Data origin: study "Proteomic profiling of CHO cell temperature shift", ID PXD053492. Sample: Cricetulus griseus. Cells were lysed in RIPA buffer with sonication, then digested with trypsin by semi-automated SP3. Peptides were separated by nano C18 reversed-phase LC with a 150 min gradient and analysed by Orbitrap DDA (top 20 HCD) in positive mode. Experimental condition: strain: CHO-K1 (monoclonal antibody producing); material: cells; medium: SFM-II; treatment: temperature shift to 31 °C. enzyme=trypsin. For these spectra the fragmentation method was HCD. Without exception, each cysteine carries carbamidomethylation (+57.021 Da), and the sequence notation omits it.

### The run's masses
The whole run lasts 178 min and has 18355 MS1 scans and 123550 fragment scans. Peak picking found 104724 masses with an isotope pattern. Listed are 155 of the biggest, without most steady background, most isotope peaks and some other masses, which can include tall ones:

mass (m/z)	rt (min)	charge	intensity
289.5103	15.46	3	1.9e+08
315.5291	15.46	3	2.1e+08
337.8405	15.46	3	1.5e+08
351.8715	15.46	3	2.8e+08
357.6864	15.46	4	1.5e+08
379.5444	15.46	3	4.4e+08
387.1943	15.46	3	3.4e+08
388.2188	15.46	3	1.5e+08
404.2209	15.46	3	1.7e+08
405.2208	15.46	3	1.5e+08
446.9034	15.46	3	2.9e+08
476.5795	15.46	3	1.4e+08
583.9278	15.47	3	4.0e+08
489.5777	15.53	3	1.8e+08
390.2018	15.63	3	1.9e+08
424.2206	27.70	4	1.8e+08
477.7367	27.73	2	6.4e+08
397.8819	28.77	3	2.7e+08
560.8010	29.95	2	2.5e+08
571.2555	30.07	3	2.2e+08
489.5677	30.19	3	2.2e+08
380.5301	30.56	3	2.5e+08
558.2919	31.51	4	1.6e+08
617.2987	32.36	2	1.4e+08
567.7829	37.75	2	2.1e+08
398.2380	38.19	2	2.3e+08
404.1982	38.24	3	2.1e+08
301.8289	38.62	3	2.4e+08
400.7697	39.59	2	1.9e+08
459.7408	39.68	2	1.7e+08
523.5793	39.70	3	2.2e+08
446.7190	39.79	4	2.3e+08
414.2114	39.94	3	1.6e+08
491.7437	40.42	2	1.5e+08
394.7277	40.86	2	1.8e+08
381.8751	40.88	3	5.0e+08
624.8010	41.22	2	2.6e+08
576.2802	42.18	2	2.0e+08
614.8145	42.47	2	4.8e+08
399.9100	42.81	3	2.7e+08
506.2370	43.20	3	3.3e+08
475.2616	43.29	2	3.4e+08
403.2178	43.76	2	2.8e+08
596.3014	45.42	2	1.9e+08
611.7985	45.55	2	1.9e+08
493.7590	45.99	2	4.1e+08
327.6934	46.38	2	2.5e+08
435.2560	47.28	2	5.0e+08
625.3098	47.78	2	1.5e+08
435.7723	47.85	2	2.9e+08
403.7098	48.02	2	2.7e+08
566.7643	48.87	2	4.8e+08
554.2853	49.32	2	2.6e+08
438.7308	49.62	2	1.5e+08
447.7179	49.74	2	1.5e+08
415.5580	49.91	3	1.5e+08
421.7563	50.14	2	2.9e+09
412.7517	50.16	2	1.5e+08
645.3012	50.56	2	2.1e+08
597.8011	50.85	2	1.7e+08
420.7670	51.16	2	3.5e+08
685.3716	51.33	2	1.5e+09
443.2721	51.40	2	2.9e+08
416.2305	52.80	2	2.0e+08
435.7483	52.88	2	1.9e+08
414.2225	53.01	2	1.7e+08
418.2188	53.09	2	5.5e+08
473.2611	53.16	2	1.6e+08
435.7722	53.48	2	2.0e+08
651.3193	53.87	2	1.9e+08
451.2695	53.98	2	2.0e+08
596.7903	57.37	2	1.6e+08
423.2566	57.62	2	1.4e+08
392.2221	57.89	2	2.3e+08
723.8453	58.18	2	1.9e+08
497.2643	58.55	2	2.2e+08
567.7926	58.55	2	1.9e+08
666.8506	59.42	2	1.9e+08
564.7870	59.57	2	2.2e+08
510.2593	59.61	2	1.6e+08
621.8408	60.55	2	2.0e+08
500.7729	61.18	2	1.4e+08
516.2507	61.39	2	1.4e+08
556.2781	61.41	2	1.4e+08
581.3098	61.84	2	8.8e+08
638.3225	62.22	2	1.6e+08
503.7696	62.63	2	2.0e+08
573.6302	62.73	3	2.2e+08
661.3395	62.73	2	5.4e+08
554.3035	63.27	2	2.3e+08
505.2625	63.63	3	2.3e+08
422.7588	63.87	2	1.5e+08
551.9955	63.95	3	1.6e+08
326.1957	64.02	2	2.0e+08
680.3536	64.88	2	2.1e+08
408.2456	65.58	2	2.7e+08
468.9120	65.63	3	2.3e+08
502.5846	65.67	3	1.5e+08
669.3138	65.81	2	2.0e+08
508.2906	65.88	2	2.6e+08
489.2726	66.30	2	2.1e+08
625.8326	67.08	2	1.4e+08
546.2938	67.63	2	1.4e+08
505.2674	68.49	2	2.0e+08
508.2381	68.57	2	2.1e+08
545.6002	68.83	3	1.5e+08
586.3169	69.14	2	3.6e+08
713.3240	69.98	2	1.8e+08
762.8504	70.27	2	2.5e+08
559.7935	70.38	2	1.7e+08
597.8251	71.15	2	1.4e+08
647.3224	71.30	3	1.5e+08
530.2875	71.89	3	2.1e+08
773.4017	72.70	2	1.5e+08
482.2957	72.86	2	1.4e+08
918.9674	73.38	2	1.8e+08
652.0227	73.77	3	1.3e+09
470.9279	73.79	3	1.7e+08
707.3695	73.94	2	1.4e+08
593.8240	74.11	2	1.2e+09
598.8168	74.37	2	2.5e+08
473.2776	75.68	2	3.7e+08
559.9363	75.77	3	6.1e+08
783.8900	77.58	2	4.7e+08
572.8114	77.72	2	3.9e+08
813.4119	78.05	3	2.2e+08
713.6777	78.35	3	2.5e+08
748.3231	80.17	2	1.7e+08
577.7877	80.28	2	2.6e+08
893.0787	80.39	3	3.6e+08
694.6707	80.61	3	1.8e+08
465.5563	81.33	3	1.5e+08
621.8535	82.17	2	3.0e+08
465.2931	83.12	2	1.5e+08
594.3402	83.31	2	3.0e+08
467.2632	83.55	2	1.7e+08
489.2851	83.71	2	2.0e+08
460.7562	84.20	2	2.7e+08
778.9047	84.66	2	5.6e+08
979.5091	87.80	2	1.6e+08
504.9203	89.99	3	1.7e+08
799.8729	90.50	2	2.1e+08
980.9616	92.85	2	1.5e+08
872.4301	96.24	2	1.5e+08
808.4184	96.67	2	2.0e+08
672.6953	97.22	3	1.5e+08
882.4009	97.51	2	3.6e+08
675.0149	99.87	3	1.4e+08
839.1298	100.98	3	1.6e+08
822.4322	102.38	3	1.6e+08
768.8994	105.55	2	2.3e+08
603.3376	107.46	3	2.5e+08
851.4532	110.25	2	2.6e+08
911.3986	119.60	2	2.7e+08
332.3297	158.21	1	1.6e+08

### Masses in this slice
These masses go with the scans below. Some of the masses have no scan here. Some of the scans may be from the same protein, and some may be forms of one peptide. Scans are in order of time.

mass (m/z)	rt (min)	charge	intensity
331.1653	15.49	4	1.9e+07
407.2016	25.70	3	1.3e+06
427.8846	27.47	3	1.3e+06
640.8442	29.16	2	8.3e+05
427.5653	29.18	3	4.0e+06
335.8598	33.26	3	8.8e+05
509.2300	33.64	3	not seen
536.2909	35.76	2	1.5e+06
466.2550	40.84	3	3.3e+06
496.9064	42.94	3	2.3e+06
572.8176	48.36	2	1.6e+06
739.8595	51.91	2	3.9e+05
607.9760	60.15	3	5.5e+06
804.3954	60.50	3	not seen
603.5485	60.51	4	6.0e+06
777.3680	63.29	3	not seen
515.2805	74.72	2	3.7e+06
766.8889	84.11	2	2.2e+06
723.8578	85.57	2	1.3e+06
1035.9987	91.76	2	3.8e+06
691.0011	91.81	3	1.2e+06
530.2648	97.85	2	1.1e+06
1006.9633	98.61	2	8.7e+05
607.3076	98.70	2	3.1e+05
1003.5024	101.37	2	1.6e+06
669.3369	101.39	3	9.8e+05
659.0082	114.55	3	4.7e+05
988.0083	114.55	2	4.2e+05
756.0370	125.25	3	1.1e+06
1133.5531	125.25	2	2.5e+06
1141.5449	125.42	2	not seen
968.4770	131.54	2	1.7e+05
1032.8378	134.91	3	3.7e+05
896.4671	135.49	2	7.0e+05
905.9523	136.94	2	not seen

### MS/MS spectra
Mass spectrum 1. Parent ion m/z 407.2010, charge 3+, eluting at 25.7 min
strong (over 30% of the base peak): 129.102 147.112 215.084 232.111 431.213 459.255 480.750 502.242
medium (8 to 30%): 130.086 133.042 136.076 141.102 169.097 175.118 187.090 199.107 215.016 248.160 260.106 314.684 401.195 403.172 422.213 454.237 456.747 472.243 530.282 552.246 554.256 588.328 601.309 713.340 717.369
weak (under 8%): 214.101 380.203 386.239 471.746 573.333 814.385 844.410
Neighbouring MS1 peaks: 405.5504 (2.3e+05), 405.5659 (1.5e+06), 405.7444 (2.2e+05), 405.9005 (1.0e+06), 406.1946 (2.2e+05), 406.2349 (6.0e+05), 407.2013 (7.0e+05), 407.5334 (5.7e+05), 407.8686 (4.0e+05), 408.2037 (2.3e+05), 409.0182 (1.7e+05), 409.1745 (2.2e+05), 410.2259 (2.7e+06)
Putative IDs:
1. CVVMRDPNTK | firm
Labelled peaks: 129.102 y1-H2O, 130.086 y1-NH3, 133.042 a1, 147.112 y1, 232.111 a2, 248.160 y2, 260.106 b2, 401.195 prec-H2O+++, 403.172 internal MRD, 422.213 y7-H2O++, 431.213 y7++, 459.255 y4, 471.746 y8-H2O++, 480.750 y8++, 502.242 internal VMRD, 530.282 y9++

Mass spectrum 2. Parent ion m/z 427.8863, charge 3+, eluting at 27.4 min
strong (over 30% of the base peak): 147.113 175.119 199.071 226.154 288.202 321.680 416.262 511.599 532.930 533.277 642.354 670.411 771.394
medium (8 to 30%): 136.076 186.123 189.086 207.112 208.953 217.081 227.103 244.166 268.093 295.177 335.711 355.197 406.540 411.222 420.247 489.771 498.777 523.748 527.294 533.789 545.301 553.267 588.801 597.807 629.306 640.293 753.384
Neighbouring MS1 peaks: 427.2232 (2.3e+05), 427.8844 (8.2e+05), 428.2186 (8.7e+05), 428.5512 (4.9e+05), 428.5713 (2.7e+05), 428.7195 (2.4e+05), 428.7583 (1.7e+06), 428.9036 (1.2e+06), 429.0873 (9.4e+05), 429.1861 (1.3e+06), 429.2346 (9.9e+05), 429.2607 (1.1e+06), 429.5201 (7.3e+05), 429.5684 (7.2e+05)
Putative IDs:
1. SES[Dehydrated]PKEPEQLR | good
Labelled peaks: 175.119 y1, 189.086 a2, 199.071 b2-H2O, 217.081 b2, 226.154 internal PK, 227.103 internal EP, 268.093 b3-H2O, 288.202 y2, 295.177 internal S[Dehydrated]PK, 321.680 y5++, 355.197 internal PKE, 416.262 y3, 489.771 y8-H2O++, 498.777 y8++, 527.294 y4-H2O, 545.301 y4, 588.801 y10-H2O++, 597.807 y10++, 640.293 b6, 642.354 y5, 753.384 y6-H2O, 771.394 y6

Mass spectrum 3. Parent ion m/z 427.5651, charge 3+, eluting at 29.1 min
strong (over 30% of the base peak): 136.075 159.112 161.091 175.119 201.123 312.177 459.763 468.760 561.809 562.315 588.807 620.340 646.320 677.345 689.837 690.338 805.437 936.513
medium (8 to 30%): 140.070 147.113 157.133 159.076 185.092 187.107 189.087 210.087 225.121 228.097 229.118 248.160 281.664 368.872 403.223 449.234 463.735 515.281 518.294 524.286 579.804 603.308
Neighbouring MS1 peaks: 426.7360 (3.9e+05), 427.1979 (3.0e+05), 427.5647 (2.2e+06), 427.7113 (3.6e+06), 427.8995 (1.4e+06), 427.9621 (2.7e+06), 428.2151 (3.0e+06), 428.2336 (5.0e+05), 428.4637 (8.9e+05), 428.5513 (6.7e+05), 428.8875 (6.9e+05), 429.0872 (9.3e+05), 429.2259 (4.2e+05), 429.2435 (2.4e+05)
Putative IDs:
1. GTSVSTKPQFTK | firm
Labelled peaks: 147.113 y1, 159.076 b2, 228.097 b3-H2O, 248.160 y2, 468.760 y8++, 518.294 y9++, 561.809 y10++, 603.308 y5-NH3, 620.340 y5, 936.513 y8
Probably co-isolated: VETSDEEIKDLHHR (4+, m/z 427.71): 175.119 y1, 229.118 b2, 312.177 y2, 449.234 y3, 562.315 y4, 677.345 y5, 805.437 y6

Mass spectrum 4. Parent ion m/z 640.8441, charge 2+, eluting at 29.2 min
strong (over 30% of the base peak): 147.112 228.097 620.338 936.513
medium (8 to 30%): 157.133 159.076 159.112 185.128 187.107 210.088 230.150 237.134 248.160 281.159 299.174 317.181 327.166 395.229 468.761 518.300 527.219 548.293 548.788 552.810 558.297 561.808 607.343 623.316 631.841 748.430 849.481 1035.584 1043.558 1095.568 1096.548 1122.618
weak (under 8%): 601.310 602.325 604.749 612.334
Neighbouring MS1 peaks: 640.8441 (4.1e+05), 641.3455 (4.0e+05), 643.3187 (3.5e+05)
The same neutral mass as scan 3, at another charge and at about the same time. Shared peaks include scan 3's b2, y1, y2, y5, y8, y8++, y9++ and y10++.
Putative IDs:
1. GTSVSTKPQFTK | firm
Labelled peaks: 147.112 y1, 159.076 b2, 159.112 internal SV-CO, 187.107 internal SV, 228.097 b3-H2O, 230.150 y2-H2O, 248.160 y2, 299.174 internal STK-H2O, 317.181 internal STK, 327.166 b4-H2O, 395.229 y3, 468.761 y8++, 518.300 y9++, 552.810 y10-H2O++, 561.808 y10++, 602.325 y5-H2O, 612.334 y11++, 620.338 y5, 631.841 prec-H2O++, 748.430 y6, 849.481 y7, 936.513 y8, 1035.584 y9, 1122.618 y10

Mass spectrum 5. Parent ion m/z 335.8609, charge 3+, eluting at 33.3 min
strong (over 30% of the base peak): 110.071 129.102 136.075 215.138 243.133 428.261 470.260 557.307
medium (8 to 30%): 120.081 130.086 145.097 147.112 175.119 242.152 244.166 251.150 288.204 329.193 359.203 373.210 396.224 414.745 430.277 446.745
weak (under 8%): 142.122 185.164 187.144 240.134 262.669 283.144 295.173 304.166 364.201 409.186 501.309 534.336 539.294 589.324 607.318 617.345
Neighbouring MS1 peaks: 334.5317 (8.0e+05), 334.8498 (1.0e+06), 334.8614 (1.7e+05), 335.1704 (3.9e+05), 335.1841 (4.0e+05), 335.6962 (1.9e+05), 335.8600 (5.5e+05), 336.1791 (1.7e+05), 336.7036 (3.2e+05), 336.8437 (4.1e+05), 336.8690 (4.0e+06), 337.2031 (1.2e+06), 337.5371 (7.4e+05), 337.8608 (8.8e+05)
Putative IDs:
1. LTALHPPEK | firm
Labelled peaks: 110.071 imm. H, 129.102 y1-H2O, 130.086 y1-NH3, 147.112 y1, 187.144 a2, 215.138 b2, 304.166 y5++, 373.210 y3, 396.224 y7++, 446.745 y8++, 470.260 y4, 607.318 y5

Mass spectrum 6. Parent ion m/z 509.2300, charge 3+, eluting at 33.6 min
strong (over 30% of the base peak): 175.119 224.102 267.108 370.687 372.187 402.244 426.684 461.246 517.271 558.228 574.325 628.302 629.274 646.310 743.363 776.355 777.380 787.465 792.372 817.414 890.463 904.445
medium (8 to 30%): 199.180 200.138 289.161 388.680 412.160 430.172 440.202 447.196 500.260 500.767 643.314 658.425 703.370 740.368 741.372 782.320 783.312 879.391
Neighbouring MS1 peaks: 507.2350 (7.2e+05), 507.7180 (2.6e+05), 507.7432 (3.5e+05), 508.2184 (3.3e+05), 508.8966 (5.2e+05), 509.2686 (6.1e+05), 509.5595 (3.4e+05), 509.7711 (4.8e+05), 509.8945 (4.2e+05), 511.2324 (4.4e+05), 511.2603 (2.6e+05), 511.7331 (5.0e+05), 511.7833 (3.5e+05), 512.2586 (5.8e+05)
Putative IDs:
1. HEYQAN[Ammonia-loss]GPEDLNR | tentative
Labelled peaks: 175.119 y1, 267.108 b2, 289.161 y2, 372.187 y6++, 402.244 y3, 412.160 b3-H2O, 430.172 b3, 440.202 y8-H2O++, 517.271 y4, 558.228 b4, 628.302 y5-H2O, 629.274 b5, 646.310 y5, 743.363 y6, 783.312 b7, 879.391 y8-H2O

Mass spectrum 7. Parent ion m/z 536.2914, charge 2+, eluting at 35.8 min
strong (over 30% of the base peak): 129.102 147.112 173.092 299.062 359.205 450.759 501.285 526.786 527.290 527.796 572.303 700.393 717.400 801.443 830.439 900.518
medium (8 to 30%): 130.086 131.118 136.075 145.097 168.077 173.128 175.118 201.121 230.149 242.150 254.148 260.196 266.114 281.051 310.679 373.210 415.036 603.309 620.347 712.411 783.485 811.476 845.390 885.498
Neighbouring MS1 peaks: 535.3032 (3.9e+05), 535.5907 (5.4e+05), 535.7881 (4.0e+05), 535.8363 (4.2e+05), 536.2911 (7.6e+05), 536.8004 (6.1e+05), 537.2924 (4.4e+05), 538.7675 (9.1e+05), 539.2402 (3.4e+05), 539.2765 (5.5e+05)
Putative IDs:
1. LQNIVDNQK | fair
2. QGPAPPPGPPR isolated at M+1 | speculative
Labelled peaks for the leading candidate: 129.102 y1-H2O, 130.086 y1-NH3, 147.112 y1, 242.150 b2, 527.290 prec-H2O++, 603.309 y5, 830.439 y7

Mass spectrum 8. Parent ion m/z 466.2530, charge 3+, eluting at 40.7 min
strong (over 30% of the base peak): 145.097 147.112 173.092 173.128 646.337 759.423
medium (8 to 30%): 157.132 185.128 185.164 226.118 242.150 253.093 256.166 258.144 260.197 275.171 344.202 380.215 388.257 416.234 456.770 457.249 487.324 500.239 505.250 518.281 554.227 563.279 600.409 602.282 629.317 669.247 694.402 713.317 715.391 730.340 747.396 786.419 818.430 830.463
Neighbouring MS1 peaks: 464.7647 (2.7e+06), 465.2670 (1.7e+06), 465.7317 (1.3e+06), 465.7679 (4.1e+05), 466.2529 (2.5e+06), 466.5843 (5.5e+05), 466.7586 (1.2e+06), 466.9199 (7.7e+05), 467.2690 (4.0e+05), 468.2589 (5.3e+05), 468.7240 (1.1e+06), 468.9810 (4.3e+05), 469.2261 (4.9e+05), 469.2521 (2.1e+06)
Putative IDs:
1. DHDSVDKIVIQK | firm
Labelled peaks: 147.112 y1, 253.093 b2, 258.144 y2-NH3, 275.171 y2, 388.257 y3, 487.324 y4, 505.250 b9++, 554.227 b5, 600.409 y5, 669.247 b6

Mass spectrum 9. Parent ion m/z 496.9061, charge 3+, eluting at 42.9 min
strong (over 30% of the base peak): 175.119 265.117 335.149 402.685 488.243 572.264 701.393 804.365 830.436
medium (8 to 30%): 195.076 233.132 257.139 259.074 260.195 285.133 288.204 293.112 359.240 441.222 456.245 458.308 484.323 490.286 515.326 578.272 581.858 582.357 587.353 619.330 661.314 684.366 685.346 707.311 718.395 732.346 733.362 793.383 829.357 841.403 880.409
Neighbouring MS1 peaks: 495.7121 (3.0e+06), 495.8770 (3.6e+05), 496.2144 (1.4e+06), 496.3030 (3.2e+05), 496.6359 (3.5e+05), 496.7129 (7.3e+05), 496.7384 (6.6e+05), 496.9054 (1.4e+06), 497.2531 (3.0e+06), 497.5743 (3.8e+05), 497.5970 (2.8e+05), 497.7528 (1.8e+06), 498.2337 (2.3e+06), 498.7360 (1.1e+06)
Putative IDs:
1. HFVGMLPEKDCR | firm
Labelled peaks: 175.119 y1, 257.139 a2, 285.133 b2, 335.149 y2, 402.685 y6++, 441.222 b4, 572.264 b5, 578.272 y4, 685.346 b6, 707.311 y5, 804.365 y6
Probably co-isolated: YENEVALR (2+, m/z 497.25): 288.204 y2, 293.112 b2, 359.240 y3, 458.308 y4, 587.353 y5, 701.393 y6, 830.436 y7

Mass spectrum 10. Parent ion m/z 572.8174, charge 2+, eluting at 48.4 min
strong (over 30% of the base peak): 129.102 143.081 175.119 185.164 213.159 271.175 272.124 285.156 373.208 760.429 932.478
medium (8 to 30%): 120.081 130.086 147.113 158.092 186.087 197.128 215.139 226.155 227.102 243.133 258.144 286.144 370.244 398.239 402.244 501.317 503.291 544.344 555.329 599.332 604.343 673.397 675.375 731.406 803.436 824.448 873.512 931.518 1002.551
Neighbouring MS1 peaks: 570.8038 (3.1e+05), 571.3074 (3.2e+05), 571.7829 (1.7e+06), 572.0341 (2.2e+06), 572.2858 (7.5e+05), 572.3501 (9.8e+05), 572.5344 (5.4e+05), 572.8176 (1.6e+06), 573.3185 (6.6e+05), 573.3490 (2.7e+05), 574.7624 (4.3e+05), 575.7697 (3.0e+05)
Putative IDs:
1. AAEISTAVVQR | firm
Labelled peaks: 143.081 b2, 158.092 y1-NH3, 175.119 y1, 272.124 b3, 373.208 internal ISTA, 398.239 internal AVVQ, 402.244 y3, 501.317 y4, 555.329 y5-NH3, 673.397 y6, 760.429 y7, 824.448 b9-H2O, 873.512 y8, 1002.551 y9

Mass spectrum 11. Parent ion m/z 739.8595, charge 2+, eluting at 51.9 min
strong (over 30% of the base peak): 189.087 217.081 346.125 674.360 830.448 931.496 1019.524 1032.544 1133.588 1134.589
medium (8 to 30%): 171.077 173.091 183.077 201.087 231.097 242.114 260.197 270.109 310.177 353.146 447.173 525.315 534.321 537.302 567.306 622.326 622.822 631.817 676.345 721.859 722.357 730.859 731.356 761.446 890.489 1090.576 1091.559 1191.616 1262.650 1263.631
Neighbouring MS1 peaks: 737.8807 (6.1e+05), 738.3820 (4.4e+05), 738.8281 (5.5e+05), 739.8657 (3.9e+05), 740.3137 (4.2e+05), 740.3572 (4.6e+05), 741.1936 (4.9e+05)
Putative IDs:
1. EASTAEEETGTIIK | firm
Labelled peaks: 173.091 a2, 183.077 b2-H2O, 201.087 b2, 260.197 y2, 270.109 b3-H2O, 730.859 prec-H2O++, 731.356 prec-NH3++, 761.446 y7, 890.489 y8, 1019.524 y9, 1090.576 y10, 1191.616 y11

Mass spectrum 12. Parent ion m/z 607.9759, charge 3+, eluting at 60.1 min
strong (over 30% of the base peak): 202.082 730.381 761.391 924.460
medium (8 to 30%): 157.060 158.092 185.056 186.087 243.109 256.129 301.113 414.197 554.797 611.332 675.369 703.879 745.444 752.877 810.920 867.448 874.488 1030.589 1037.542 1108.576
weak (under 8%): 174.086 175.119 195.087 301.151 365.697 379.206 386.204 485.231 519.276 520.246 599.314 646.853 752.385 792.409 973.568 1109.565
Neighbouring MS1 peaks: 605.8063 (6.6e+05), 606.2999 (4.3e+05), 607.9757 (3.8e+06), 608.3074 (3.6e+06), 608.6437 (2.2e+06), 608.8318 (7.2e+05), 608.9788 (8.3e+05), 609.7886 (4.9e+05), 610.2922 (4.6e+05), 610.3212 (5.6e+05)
Putative IDs:
1. SNVN[Deamidated]GGAIALGHPLGGSGSR | firm
Labelled peaks: 158.092 y1-NH3, 174.086 a2, 175.119 y1, 185.056 b2-NH3, 186.087 internal GGA, 195.087 internal GH, 202.082 b2, 301.113 internal N[Deamidated]GGA, 301.151 b3, 365.697 y8++, 379.206 internal ALGH, 519.276 y11++, 520.246 y6, 554.797 y12++, 611.332 y13++, 646.853 y14++, 675.369 y15++, 703.879 y16++, 730.381 y8, 752.385 b17++, 752.877 y17-NH3++, 761.391 y17++, 810.920 y18++, 867.448 y9, 924.460 y10, 1037.542 y11, 1108.576 y12

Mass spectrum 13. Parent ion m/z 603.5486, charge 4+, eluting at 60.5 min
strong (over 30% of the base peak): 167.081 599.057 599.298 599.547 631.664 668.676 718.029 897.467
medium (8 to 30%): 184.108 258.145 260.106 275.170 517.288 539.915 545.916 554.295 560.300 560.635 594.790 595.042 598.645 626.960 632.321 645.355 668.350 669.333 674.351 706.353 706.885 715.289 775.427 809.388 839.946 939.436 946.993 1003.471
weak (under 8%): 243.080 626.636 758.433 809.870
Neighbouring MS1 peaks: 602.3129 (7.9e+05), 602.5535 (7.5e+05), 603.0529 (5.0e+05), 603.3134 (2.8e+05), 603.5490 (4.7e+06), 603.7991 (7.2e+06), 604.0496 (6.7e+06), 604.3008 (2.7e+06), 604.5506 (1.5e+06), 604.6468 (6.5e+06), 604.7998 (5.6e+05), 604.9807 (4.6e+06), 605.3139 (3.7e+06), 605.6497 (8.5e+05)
Putative IDs:
1. QMMQVDEHARPQTTLEQLQK | firm
Labelled peaks: 243.080 b2-NH3, 258.145 y2-NH3, 260.106 b2, 275.170 y2, 517.288 y13+++, 560.300 y14+++, 560.635 y14+++ M+1, 598.645 y15+++, 599.298 prec-NH3++++, 599.547 prec-NH3++++ M+1, 631.664 y16+++, 645.355 y5, 674.351 y17+++, 706.885 y12++, 715.289 b6-H2O, 718.029 y18+++, 758.433 y6, 775.427 y13++, 839.946 y14++, 897.467 y15++, 939.436 b16-H2O++, 946.993 y16++, 1003.471 b17-H2O++

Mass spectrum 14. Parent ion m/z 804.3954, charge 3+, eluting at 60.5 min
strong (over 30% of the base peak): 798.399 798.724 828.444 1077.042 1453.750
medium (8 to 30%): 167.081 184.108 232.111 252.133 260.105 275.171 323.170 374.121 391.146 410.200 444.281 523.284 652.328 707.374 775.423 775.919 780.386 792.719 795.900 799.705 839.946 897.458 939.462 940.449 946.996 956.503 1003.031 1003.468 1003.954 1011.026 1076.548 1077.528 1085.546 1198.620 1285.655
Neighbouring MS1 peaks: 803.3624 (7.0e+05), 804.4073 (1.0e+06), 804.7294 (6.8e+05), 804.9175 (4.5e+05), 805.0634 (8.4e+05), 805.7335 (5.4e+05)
Same neutral mass as scan 13, in a different charge state and at about the same time. Shared peaks include that scan's b2, y2, y13++, y14++, y15++ and y16++.
Putative IDs:
1. QMMQVDEHARPQTTLEQLQK | good
Labelled peaks: 232.111 a2, 260.105 b2, 275.171 y2, 374.121 b3-NH3, 391.146 b3, 775.423 y13++, 798.399 prec-H2O+++, 798.724 prec-NH3+++, 839.946 y14++, 897.458 y15++, 946.996 y16++, 1003.468 b17-H2O++, 1003.954 b17-NH3++, 1011.026 y17++, 1076.548 y18++, 1077.042 y18++ M+1
Probably co-isolated: GPPASLEQPEASPISK (2+, m/z 804.41): 252.133 b3, 323.170 b4, 410.200 b5, 444.281 y4, 523.284 b6, 652.328 b7, 780.386 b8, 828.444 y8, 956.503 y9, 1085.546 y10, 1285.655 y12, 1453.750 y14

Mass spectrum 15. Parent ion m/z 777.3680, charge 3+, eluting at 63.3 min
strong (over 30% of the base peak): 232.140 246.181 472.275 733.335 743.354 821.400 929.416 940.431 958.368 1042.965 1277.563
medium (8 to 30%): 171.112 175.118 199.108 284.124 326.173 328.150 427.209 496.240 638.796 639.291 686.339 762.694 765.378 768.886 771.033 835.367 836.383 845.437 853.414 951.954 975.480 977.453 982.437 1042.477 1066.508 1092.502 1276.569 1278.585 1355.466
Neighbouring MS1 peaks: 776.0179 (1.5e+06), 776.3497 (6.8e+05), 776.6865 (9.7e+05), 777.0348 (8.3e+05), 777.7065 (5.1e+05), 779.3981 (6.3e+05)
Putative IDs:
1. HKEAALDVTSPDNEPEVSFDK isolated at M+2 | tentative
Labelled peaks: 496.240 y4, 638.796 y11++, 765.378 b7, 771.033 prec-NH3+++, 821.400 y7, 951.954 b18-NH3++, 1276.569 y11, 1277.563 y11 M+1

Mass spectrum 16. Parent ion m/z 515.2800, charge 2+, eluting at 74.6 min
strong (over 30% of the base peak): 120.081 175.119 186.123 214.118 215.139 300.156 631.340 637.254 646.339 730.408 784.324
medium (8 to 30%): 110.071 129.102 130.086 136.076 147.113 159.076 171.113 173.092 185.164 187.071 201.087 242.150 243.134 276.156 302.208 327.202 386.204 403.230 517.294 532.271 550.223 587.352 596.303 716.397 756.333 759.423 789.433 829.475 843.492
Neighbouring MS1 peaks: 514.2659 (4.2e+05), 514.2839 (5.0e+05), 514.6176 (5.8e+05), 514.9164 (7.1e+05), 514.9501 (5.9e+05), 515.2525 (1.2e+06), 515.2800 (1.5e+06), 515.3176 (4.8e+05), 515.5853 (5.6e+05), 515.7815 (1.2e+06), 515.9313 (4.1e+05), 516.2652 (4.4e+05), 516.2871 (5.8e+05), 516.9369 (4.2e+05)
Putative IDs:
1. DAIVVELDR | firm
Labelled peaks: 159.076 a2, 175.119 y1, 187.071 b2, 300.156 b3, 386.204 y3-NH3, 403.230 y3, 532.271 y4, 631.340 y5, 730.408 y6, 843.492 y7
Probably co-isolated: DRYDSFIELQEK (3+, m/z 514.92): 147.113 y1, 276.156 y2, 517.294 y4, 550.223 b4, 637.254 b5, 646.339 y5, 759.423 y6, 784.324 b6

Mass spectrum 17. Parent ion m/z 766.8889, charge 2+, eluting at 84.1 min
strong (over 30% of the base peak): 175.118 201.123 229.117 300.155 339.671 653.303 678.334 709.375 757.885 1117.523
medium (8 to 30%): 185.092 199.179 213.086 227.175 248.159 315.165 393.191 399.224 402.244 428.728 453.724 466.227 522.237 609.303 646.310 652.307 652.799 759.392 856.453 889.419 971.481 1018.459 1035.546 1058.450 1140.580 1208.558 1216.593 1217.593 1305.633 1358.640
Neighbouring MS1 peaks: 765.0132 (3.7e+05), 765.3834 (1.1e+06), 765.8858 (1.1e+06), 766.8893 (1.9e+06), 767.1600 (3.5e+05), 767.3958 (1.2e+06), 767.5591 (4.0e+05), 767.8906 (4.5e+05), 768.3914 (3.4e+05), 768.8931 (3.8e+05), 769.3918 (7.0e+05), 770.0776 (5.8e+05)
Putative IDs:
1. DAIVVELDREMSR | firm
Labelled peaks: 175.118 y1, 201.123 internal VE-CO, 229.117 internal VE, 300.155 b3, 393.191 y3, 399.224 b4, 453.724 y7++, 522.237 y4, 678.334 y5, 709.375 y12++, 757.885 prec-H2O++, 889.419 y7-NH3, 1018.459 y8-NH3, 1117.523 y9-NH3, 1140.580 b10, 1216.593 y10-NH3, 1217.593 y10-NH3 M+1, 1358.640 b12

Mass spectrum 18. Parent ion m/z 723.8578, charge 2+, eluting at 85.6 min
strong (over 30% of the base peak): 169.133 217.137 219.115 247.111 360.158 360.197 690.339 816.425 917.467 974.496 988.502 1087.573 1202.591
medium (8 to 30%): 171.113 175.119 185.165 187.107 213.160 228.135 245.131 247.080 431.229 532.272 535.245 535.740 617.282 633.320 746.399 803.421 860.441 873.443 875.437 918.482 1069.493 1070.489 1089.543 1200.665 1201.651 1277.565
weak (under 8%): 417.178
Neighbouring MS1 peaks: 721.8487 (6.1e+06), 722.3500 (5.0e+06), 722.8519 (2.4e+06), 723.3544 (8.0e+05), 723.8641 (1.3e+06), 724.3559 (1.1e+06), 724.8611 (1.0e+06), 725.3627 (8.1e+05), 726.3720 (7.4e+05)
Putative IDs:
1. LMDVAGGLGTDELR | good
Labelled peaks: 171.113 internal VA, 175.119 y1, 217.137 a2, 228.135 internal VAG, 245.131 b2, 360.158 b3, 417.178 internal MDVA, 532.272 y4, 633.320 y5, 690.339 y6, 803.421 y7, 860.441 y8, 917.467 y9, 988.502 y10, 1087.573 y11, 1202.591 y12

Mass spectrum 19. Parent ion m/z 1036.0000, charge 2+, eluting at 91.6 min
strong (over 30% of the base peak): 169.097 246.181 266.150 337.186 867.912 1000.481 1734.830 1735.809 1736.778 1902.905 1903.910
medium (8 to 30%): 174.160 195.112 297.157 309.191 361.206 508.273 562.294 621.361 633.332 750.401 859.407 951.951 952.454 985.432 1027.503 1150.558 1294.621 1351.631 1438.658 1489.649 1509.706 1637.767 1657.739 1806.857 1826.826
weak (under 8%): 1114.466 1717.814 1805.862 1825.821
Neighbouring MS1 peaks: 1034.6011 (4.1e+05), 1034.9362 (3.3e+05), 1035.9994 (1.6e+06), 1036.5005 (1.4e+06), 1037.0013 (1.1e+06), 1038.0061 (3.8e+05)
Putative IDs:
1. APPAPGAASGGSGEVDELFDVK | firm
Labelled peaks: 169.097 b2, 195.112 internal PP, 246.181 y2, 266.150 b3, 297.157 internal APGA, 309.191 a4, 337.186 b4, 361.206 y3, 508.273 y4, 562.294 b7, 621.361 y5, 633.332 b8, 750.401 y6, 859.407 y18-NH3++, 867.912 y18++, 951.951 y20++, 952.454 y20++ M+1, 1000.481 y21++, 1027.503 prec-NH3++, 1150.558 y10, 1294.621 y12, 1351.631 y13, 1438.658 y14, 1509.706 y15, 1637.767 y17, 1717.814 y18-NH3, 1734.830 y18, 1805.862 y19, 1806.857 y19 M+1, 1825.821 b20, 1826.826 b20 M+1, 1902.905 y20, 1903.910 y20 M+1

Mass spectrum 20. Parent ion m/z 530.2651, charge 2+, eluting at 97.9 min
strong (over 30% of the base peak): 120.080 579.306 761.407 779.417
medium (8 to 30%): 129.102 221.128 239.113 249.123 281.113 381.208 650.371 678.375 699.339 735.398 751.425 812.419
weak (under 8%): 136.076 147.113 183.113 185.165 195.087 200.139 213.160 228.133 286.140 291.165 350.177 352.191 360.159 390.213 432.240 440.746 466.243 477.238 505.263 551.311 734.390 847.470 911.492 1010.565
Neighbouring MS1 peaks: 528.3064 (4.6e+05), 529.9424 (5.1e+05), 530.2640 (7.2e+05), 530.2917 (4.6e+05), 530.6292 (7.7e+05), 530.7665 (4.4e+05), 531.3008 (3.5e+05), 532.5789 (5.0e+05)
Putative IDs:
1. RGFAFVTFD | firm
Labelled peaks: 120.080 imm. F, 221.128 internal TF-CO, 249.123 internal TF, 281.113 y2, 381.208 b7-H2O++, 390.213 b7++, 432.240 b4, 551.311 a5, 579.306 b5, 678.375 b6, 699.339 y6, 751.425 a7, 761.407 b7-H2O, 779.417 b7

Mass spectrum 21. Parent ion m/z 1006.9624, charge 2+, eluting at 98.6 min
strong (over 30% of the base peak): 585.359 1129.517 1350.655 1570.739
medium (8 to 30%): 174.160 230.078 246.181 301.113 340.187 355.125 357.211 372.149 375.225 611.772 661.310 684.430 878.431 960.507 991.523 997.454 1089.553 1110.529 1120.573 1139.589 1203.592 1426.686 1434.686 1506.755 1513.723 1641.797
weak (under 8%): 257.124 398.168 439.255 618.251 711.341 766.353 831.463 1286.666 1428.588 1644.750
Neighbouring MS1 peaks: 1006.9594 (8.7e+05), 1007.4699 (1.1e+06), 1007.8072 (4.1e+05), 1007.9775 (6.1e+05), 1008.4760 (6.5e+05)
Putative IDs:
1. AANDAGYFNEEM[Oxidation]VPIEVK | firm
Labelled peaks: 230.078 internal ND, 246.181 y2, 257.124 b3, 301.113 internal AND, 340.187 internal PIE, 355.125 b4-NH3, 357.211 y3-H2O, 372.149 b4, 375.225 y3, 439.255 internal VPIE, 585.359 y5, 684.430 y6, 831.463 y7, 960.507 y8, 1089.553 y9, 1139.589 y10-CH4SO, 1203.592 y10, 1286.666 y11-CH4SO, 1350.655 y11, 1428.588 b13, 1506.755 y13-CH4SO, 1513.723 y12, 1570.739 y13, 1641.797 y14

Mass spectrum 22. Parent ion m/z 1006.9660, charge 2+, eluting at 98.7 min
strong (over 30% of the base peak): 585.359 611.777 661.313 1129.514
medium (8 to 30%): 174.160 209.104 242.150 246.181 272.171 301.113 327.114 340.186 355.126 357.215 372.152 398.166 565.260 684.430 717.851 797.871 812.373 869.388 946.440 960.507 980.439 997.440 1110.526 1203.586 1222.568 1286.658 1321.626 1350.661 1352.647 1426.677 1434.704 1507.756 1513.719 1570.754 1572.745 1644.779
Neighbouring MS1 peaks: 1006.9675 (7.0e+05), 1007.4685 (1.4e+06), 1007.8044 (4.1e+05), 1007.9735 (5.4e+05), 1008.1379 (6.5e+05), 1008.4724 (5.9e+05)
The same precursor as scan 21 and at about the same time. Shared peaks include scan 21's y2, y5, y6, y8, y10, y11, y12 and y13.
Putative IDs:
1. AANDAGYFNEEM[Oxidation]VPIEVK | firm
Labelled peaks: 246.181 y2, 301.113 internal AND, 340.186 internal PIE, 355.126 b4-NH3, 357.215 y3-H2O, 372.152 b4, 585.359 y5, 684.430 y6, 960.507 y8, 1203.586 y10, 1286.658 y11-CH4SO, 1350.661 y11, 1513.719 y12, 1570.754 y13

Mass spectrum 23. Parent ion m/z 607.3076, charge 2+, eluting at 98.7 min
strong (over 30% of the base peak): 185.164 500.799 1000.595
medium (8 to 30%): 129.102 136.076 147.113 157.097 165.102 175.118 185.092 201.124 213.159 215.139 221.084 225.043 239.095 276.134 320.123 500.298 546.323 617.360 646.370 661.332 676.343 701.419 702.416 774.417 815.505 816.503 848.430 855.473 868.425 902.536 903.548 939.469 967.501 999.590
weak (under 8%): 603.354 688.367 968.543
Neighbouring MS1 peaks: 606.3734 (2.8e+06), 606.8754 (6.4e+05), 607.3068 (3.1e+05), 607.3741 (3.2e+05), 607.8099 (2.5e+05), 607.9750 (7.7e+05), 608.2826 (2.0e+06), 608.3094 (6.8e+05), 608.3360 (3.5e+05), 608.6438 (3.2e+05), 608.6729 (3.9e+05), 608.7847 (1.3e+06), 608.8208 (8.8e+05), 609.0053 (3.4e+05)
Putative IDs: no confident match

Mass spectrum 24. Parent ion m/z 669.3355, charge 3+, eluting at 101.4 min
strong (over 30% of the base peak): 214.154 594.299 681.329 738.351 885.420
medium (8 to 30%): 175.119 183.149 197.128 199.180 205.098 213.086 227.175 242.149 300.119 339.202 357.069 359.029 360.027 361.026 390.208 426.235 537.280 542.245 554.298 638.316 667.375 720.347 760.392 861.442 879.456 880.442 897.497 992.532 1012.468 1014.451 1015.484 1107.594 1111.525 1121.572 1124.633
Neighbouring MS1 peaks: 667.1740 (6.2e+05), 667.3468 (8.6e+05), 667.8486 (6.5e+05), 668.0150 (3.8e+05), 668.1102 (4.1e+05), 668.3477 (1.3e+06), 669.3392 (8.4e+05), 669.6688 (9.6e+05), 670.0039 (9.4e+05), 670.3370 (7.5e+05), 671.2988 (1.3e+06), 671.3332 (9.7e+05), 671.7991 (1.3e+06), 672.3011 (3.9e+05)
Putative IDs:
1. QIPLQSPDLEFGSGFQSR | firm
Labelled peaks: 175.119 y1, 205.098 internal FG, 213.086 internal PD, 214.154 a2, 242.149 b2, 300.119 internal SPD, 339.202 b3, 390.208 y3, 426.235 internal PLQS, 537.280 y4, 594.299 y5, 638.316 internal PLQSPD, 667.375 b6, 681.329 y6, 720.347 y7-H2O, 738.351 y7, 861.442 b8-H2O, 879.456 b8, 885.420 y8, 992.532 b9, 1014.451 y9, 1121.572 b10

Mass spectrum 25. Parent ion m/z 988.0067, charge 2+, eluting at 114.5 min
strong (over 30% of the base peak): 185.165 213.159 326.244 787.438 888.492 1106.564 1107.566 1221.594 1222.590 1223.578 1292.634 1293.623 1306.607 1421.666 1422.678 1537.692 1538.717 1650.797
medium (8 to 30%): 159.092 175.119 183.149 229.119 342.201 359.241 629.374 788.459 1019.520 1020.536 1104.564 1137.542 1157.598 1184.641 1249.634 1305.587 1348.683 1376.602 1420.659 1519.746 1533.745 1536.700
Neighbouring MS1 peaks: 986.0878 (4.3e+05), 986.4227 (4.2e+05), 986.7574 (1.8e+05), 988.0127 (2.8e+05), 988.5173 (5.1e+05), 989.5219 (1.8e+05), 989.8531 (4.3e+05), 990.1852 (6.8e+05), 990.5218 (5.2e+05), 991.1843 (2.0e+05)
Putative IDs:
1. IVILDEADSMTSAAQAALR | firm
Labelled peaks: 175.119 y1, 185.165 a2, 213.159 b2, 229.119 internal LD, 326.244 b3, 342.201 internal ILD, 359.241 y3, 629.374 y6, 787.438 y8, 888.492 y9, 1106.564 y11, 1221.594 y12, 1292.634 y13, 1421.666 y14, 1422.678 y14 M+1, 1536.700 y15

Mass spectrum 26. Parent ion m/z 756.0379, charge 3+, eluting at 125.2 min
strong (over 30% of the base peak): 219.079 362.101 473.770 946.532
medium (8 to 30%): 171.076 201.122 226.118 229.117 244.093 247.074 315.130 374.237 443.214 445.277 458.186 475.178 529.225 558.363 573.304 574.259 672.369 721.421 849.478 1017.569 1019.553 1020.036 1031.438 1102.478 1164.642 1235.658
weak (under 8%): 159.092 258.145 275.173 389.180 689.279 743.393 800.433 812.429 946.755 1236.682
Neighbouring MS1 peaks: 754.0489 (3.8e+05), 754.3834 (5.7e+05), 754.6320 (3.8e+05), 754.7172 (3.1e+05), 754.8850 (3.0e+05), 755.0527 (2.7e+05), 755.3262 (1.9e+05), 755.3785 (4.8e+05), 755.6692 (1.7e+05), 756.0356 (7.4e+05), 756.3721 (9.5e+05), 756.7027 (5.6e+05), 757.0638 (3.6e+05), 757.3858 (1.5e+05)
Putative IDs:
1. DMDLVDVNEAFAPQYLAVQK | firm
Labelled peaks: 201.122 internal DL-CO, 219.079 a2, 226.118 internal PQ, 229.117 internal DL, 244.093 internal NE, 247.074 b2, 258.145 y2-NH3, 275.173 y2, 315.130 internal NEA, 362.101 b3, 374.237 y3, 389.180 internal PQY, 443.214 internal DLVD, 445.277 y4, 458.186 internal DVNE, 473.770 y8++, 475.178 b4, 558.363 y5, 573.304 internal PQYLA, 574.259 b5, 672.369 internal PQYLAV, 689.279 b6, 721.421 y6, 849.478 y7, 946.532 y8, 1017.569 y9, 1031.438 b9, 1102.478 b10, 1164.642 y10, 1235.658 y11

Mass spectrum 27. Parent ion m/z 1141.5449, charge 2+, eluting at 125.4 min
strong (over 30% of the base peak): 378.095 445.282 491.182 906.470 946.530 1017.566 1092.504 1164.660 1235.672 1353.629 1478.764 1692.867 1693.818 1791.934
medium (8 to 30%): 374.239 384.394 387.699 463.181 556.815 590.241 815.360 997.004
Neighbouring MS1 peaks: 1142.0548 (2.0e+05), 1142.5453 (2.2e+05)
Against scan 26, this peptide measures about 15.98 Da heavier. Recurring here: that scan's y3, y4, y8, y9, y10 and y11. Moved by the same mass: scan 26's b5 to 590.241.
Putative IDs:
1. DM[Oxidation]DLVDVNEAFAPQYLAVQK | firm
Labelled peaks: 374.239 y3, 378.095 b3, 445.282 y4, 491.182 b4, 590.241 b5, 946.530 y8, 1017.566 y9, 1164.660 y10, 1235.672 y11, 1478.764 y13, 1692.867 y15, 1791.934 y16

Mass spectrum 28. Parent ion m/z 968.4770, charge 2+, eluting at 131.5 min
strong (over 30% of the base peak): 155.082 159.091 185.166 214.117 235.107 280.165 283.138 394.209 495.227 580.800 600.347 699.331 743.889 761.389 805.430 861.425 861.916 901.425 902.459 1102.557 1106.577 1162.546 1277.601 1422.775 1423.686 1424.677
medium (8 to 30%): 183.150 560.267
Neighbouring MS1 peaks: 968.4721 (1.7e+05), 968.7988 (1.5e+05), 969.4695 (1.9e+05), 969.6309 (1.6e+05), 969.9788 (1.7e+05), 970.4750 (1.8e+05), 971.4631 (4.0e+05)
Putative IDs: none found

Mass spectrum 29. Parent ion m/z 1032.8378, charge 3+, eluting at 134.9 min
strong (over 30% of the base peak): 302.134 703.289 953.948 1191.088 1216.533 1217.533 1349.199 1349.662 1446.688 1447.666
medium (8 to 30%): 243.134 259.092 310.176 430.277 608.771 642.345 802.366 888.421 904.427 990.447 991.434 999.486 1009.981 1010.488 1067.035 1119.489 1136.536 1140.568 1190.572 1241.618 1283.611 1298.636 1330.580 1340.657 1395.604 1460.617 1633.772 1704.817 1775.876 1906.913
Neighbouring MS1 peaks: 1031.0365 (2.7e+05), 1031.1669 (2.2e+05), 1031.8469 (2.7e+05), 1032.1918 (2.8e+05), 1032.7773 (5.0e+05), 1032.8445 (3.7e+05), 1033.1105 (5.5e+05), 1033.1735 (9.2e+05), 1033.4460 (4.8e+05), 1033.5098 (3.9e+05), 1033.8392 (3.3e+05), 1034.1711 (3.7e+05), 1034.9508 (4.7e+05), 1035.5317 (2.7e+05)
Putative IDs:
1. SVDVTNTTFLLMAASVYFHDQNPDAALR | good
Labelled peaks: 302.134 b3, 430.277 y4, 642.345 y6, 999.486 y9, 1009.981 y18++, 1010.488 y18++ M+1, 1136.536 y10, 1190.572 y21++, 1283.611 y11, 1446.688 y12
Probably co-isolated: WCSFLDNLTEELEENPESTVYDDYK (3+, m/z 1032.78): 310.176 y2, 703.289 y5, 1119.489 y9, 1216.533 y10, 1330.580 y11

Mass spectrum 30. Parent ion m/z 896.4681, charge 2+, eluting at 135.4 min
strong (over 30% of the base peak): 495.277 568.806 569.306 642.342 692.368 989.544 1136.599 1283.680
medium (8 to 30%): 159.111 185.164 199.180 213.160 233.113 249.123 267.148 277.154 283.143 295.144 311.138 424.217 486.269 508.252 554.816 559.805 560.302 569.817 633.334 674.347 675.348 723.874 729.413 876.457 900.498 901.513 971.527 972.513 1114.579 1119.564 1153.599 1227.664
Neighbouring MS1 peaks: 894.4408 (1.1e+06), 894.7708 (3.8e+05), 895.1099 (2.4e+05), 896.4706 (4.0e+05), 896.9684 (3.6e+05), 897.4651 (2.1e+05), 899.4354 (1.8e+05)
Putative IDs:
1. QLHELAPSIFFYLVD | firm
Labelled peaks: 185.164 internal LV-CO, 213.160 internal LV, 233.113 y2, 267.148 internal FF-CO, 277.154 internal YL, 283.143 internal FY-CO, 295.144 internal FF, 311.138 internal FY, 486.269 b9-H2O++, 495.277 b9++, 508.252 b4, 559.805 b10-H2O++, 560.302 b10-NH3++, 568.806 b10++, 569.306 b10++ M+1, 633.334 b11-H2O++, 642.342 b11++, 675.348 b6-NH3, 692.368 b6, 723.874 b12++, 876.457 b8, 971.527 b9-H2O, 972.513 b9-NH3, 989.544 b9, 1136.599 b10, 1153.599 y10-H2O, 1283.680 b11

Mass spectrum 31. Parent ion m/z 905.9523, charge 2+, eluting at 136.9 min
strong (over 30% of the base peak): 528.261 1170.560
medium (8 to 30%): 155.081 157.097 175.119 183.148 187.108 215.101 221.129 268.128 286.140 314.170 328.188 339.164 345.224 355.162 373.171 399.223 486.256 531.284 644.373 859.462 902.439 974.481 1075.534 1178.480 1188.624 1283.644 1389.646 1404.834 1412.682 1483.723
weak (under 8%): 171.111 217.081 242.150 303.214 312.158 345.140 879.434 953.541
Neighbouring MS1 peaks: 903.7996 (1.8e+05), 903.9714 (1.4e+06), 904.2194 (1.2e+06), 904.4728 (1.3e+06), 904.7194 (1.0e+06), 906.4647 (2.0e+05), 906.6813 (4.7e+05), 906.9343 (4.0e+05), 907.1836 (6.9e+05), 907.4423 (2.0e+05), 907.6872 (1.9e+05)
Putative IDs:
1. DVLAEIPEQFLSYMR | good
Labelled peaks: 175.119 y1, 187.108 a2, 215.101 b2, 314.170 internal LAE, 328.188 b3, 355.162 internal PEQ, 399.223 b4, 528.261 b5, 1170.560 y9, 1283.644 y10, 1412.682 y11, 1483.723 y12
Probably co-isolated: GVESVFDIMEMEDEERNALLQLTDSQIADVAR (4+, m/z 906.68): 157.097 b2, 286.140 b3, 345.224 y3, 373.171 b4, 531.284 y5, 644.373 y6, 859.462 y8, 1075.534 y10, 1188.624 y11

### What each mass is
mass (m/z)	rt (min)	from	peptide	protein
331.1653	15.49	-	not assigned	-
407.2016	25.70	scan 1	CVVMRDPNTK	Hnrnpa1
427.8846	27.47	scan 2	SES[Dehydrated]PKEPEQLR	Hnrnpa1
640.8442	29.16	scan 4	GTSVSTKPQFTK	Replication factor C subunit 4 (A0A061I5N6)
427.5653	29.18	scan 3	GTSVSTKPQFTK	Replication factor C subunit 4 (A0A061I5N6)
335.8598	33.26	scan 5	LTALHPPEK	Srpra
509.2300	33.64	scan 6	HEYQAN[Ammonia-loss]GPEDLNR (only a guess)	Dstn, if the peptide is right
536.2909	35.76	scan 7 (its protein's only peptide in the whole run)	LQNIVDNQK (uncertain)	Ndc80, if the peptide is right (rests on one peptide)
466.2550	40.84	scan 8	DHDSVDKIVIQK	Hnrnpa1
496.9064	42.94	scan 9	HFVGMLPEKDCR	Dstn
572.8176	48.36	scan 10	AAEISTAVVQR	Formin-binding protein 4 (A0A8C2N581)
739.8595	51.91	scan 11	EASTAEEETGTIIK	Formin-binding protein 4 (A0A8C2N581)
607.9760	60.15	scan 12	SNVN[Deamidated]GGAIALGHPLGGSGSR	a variant or close relative of Unconventional myosin-Vb (G3HQI8)
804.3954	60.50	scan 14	QMMQVDEHARPQTTLEQLQK	Unconventional myosin-Vb (G3HQI8)
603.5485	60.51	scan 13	QMMQVDEHARPQTTLEQLQK	Unconventional myosin-Vb (G3HQI8)
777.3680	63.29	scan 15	HKEAALDVTSPDNEPEVSFDK isolated at M+2 (uncertain)	Ndufaf1, if the peptide is right
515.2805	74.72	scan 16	DAIVVELDR	COPE
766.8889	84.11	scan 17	DAIVVELDREMSR	COPE
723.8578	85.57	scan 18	LMDVAGGLGTDELR	LAS1-like (S. cerevisiae) (A0A8C2N2S0)
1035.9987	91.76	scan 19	APPAPGAASGGSGEVDELFDVK	COPE
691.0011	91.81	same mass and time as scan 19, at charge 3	APPAPGAASGGSGEVDELFDVK	COPE
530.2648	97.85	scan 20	RGFAFVTFD	Hnrnpa1
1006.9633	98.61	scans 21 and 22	AANDAGYFNEEM[Oxidation]VPIEVK	Unconventional myosin-Vb (G3HQI8)
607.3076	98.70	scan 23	not assigned	-
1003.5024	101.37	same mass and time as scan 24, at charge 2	QIPLQSPDLEFGSGFQSR	ER membrane protein complex subunit 1 (A0A9J7FF31)
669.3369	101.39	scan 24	QIPLQSPDLEFGSGFQSR	ER membrane protein complex subunit 1 (A0A9J7FF31)
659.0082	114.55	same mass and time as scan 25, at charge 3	IVILDEADSMTSAAQAALR	Replication factor C subunit 4 (A0A061I5N6)
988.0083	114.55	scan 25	IVILDEADSMTSAAQAALR	Replication factor C subunit 4 (A0A061I5N6)
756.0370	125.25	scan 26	DMDLVDVNEAFAPQYLAVQK	Unconventional myosin-Vb (G3HQI8)
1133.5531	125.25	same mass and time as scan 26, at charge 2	DMDLVDVNEAFAPQYLAVQK	Unconventional myosin-Vb (G3HQI8)
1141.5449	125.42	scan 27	DM[Oxidation]DLVDVNEAFAPQYLAVQK	Unconventional myosin-Vb (G3HQI8)
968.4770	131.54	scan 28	not assigned	-
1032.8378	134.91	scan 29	SVDVTNTTFLLMAASVYFHDQNPDAALR	COPE
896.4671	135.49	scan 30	QLHELAPSIFFYLVD	ER membrane protein complex subunit 1 (A0A9J7FF31)
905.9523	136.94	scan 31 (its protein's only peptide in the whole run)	DVLAEIPEQFLSYMR	Copine-8 (A0A061IGE1) (rests on one peptide)

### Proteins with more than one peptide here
- Scans 1, 2, 8 and 20: 4 peptides of Heterogeneous nuclear ribonucleoprotein A1 (Hnrnpa1, A0A8C2M0H3). These scans cover residues 4-14, 43-52 and 146-166 of its 373 residues.
- Scans 3, 4 and 25: 2 peptides of Replication factor C subunit 4 (H671_4g13170, A0A061I5N6). These scans cover residues 63-74 and 200-218 of its 418 residues.
- Scans 10 and 11: 2 peptides of Formin-binding protein 4 (A0A8C2N581). These scans cover residues 406-419 and 843-853 of its 1073 residues.
- Scans 12, 13, 14, 21, 22, 26 and 27: 4 peptides of Unconventional myosin-Vb (I79_013090, G3HQI8) or of its close relatives.
- Scans 16, 17, 19 and 29: 4 peptides of Coatomer subunit epsilon (COPE, Q60445). These scans cover residues 2-23 and 98-138 of its 308 residues.
- Scans 24 and 30: 2 peptides of ER membrane protein complex subunit 1 (LOC100764102, A0A9J7FF31). These scans cover residues 268-285 and 673-687 of its 1005 residues.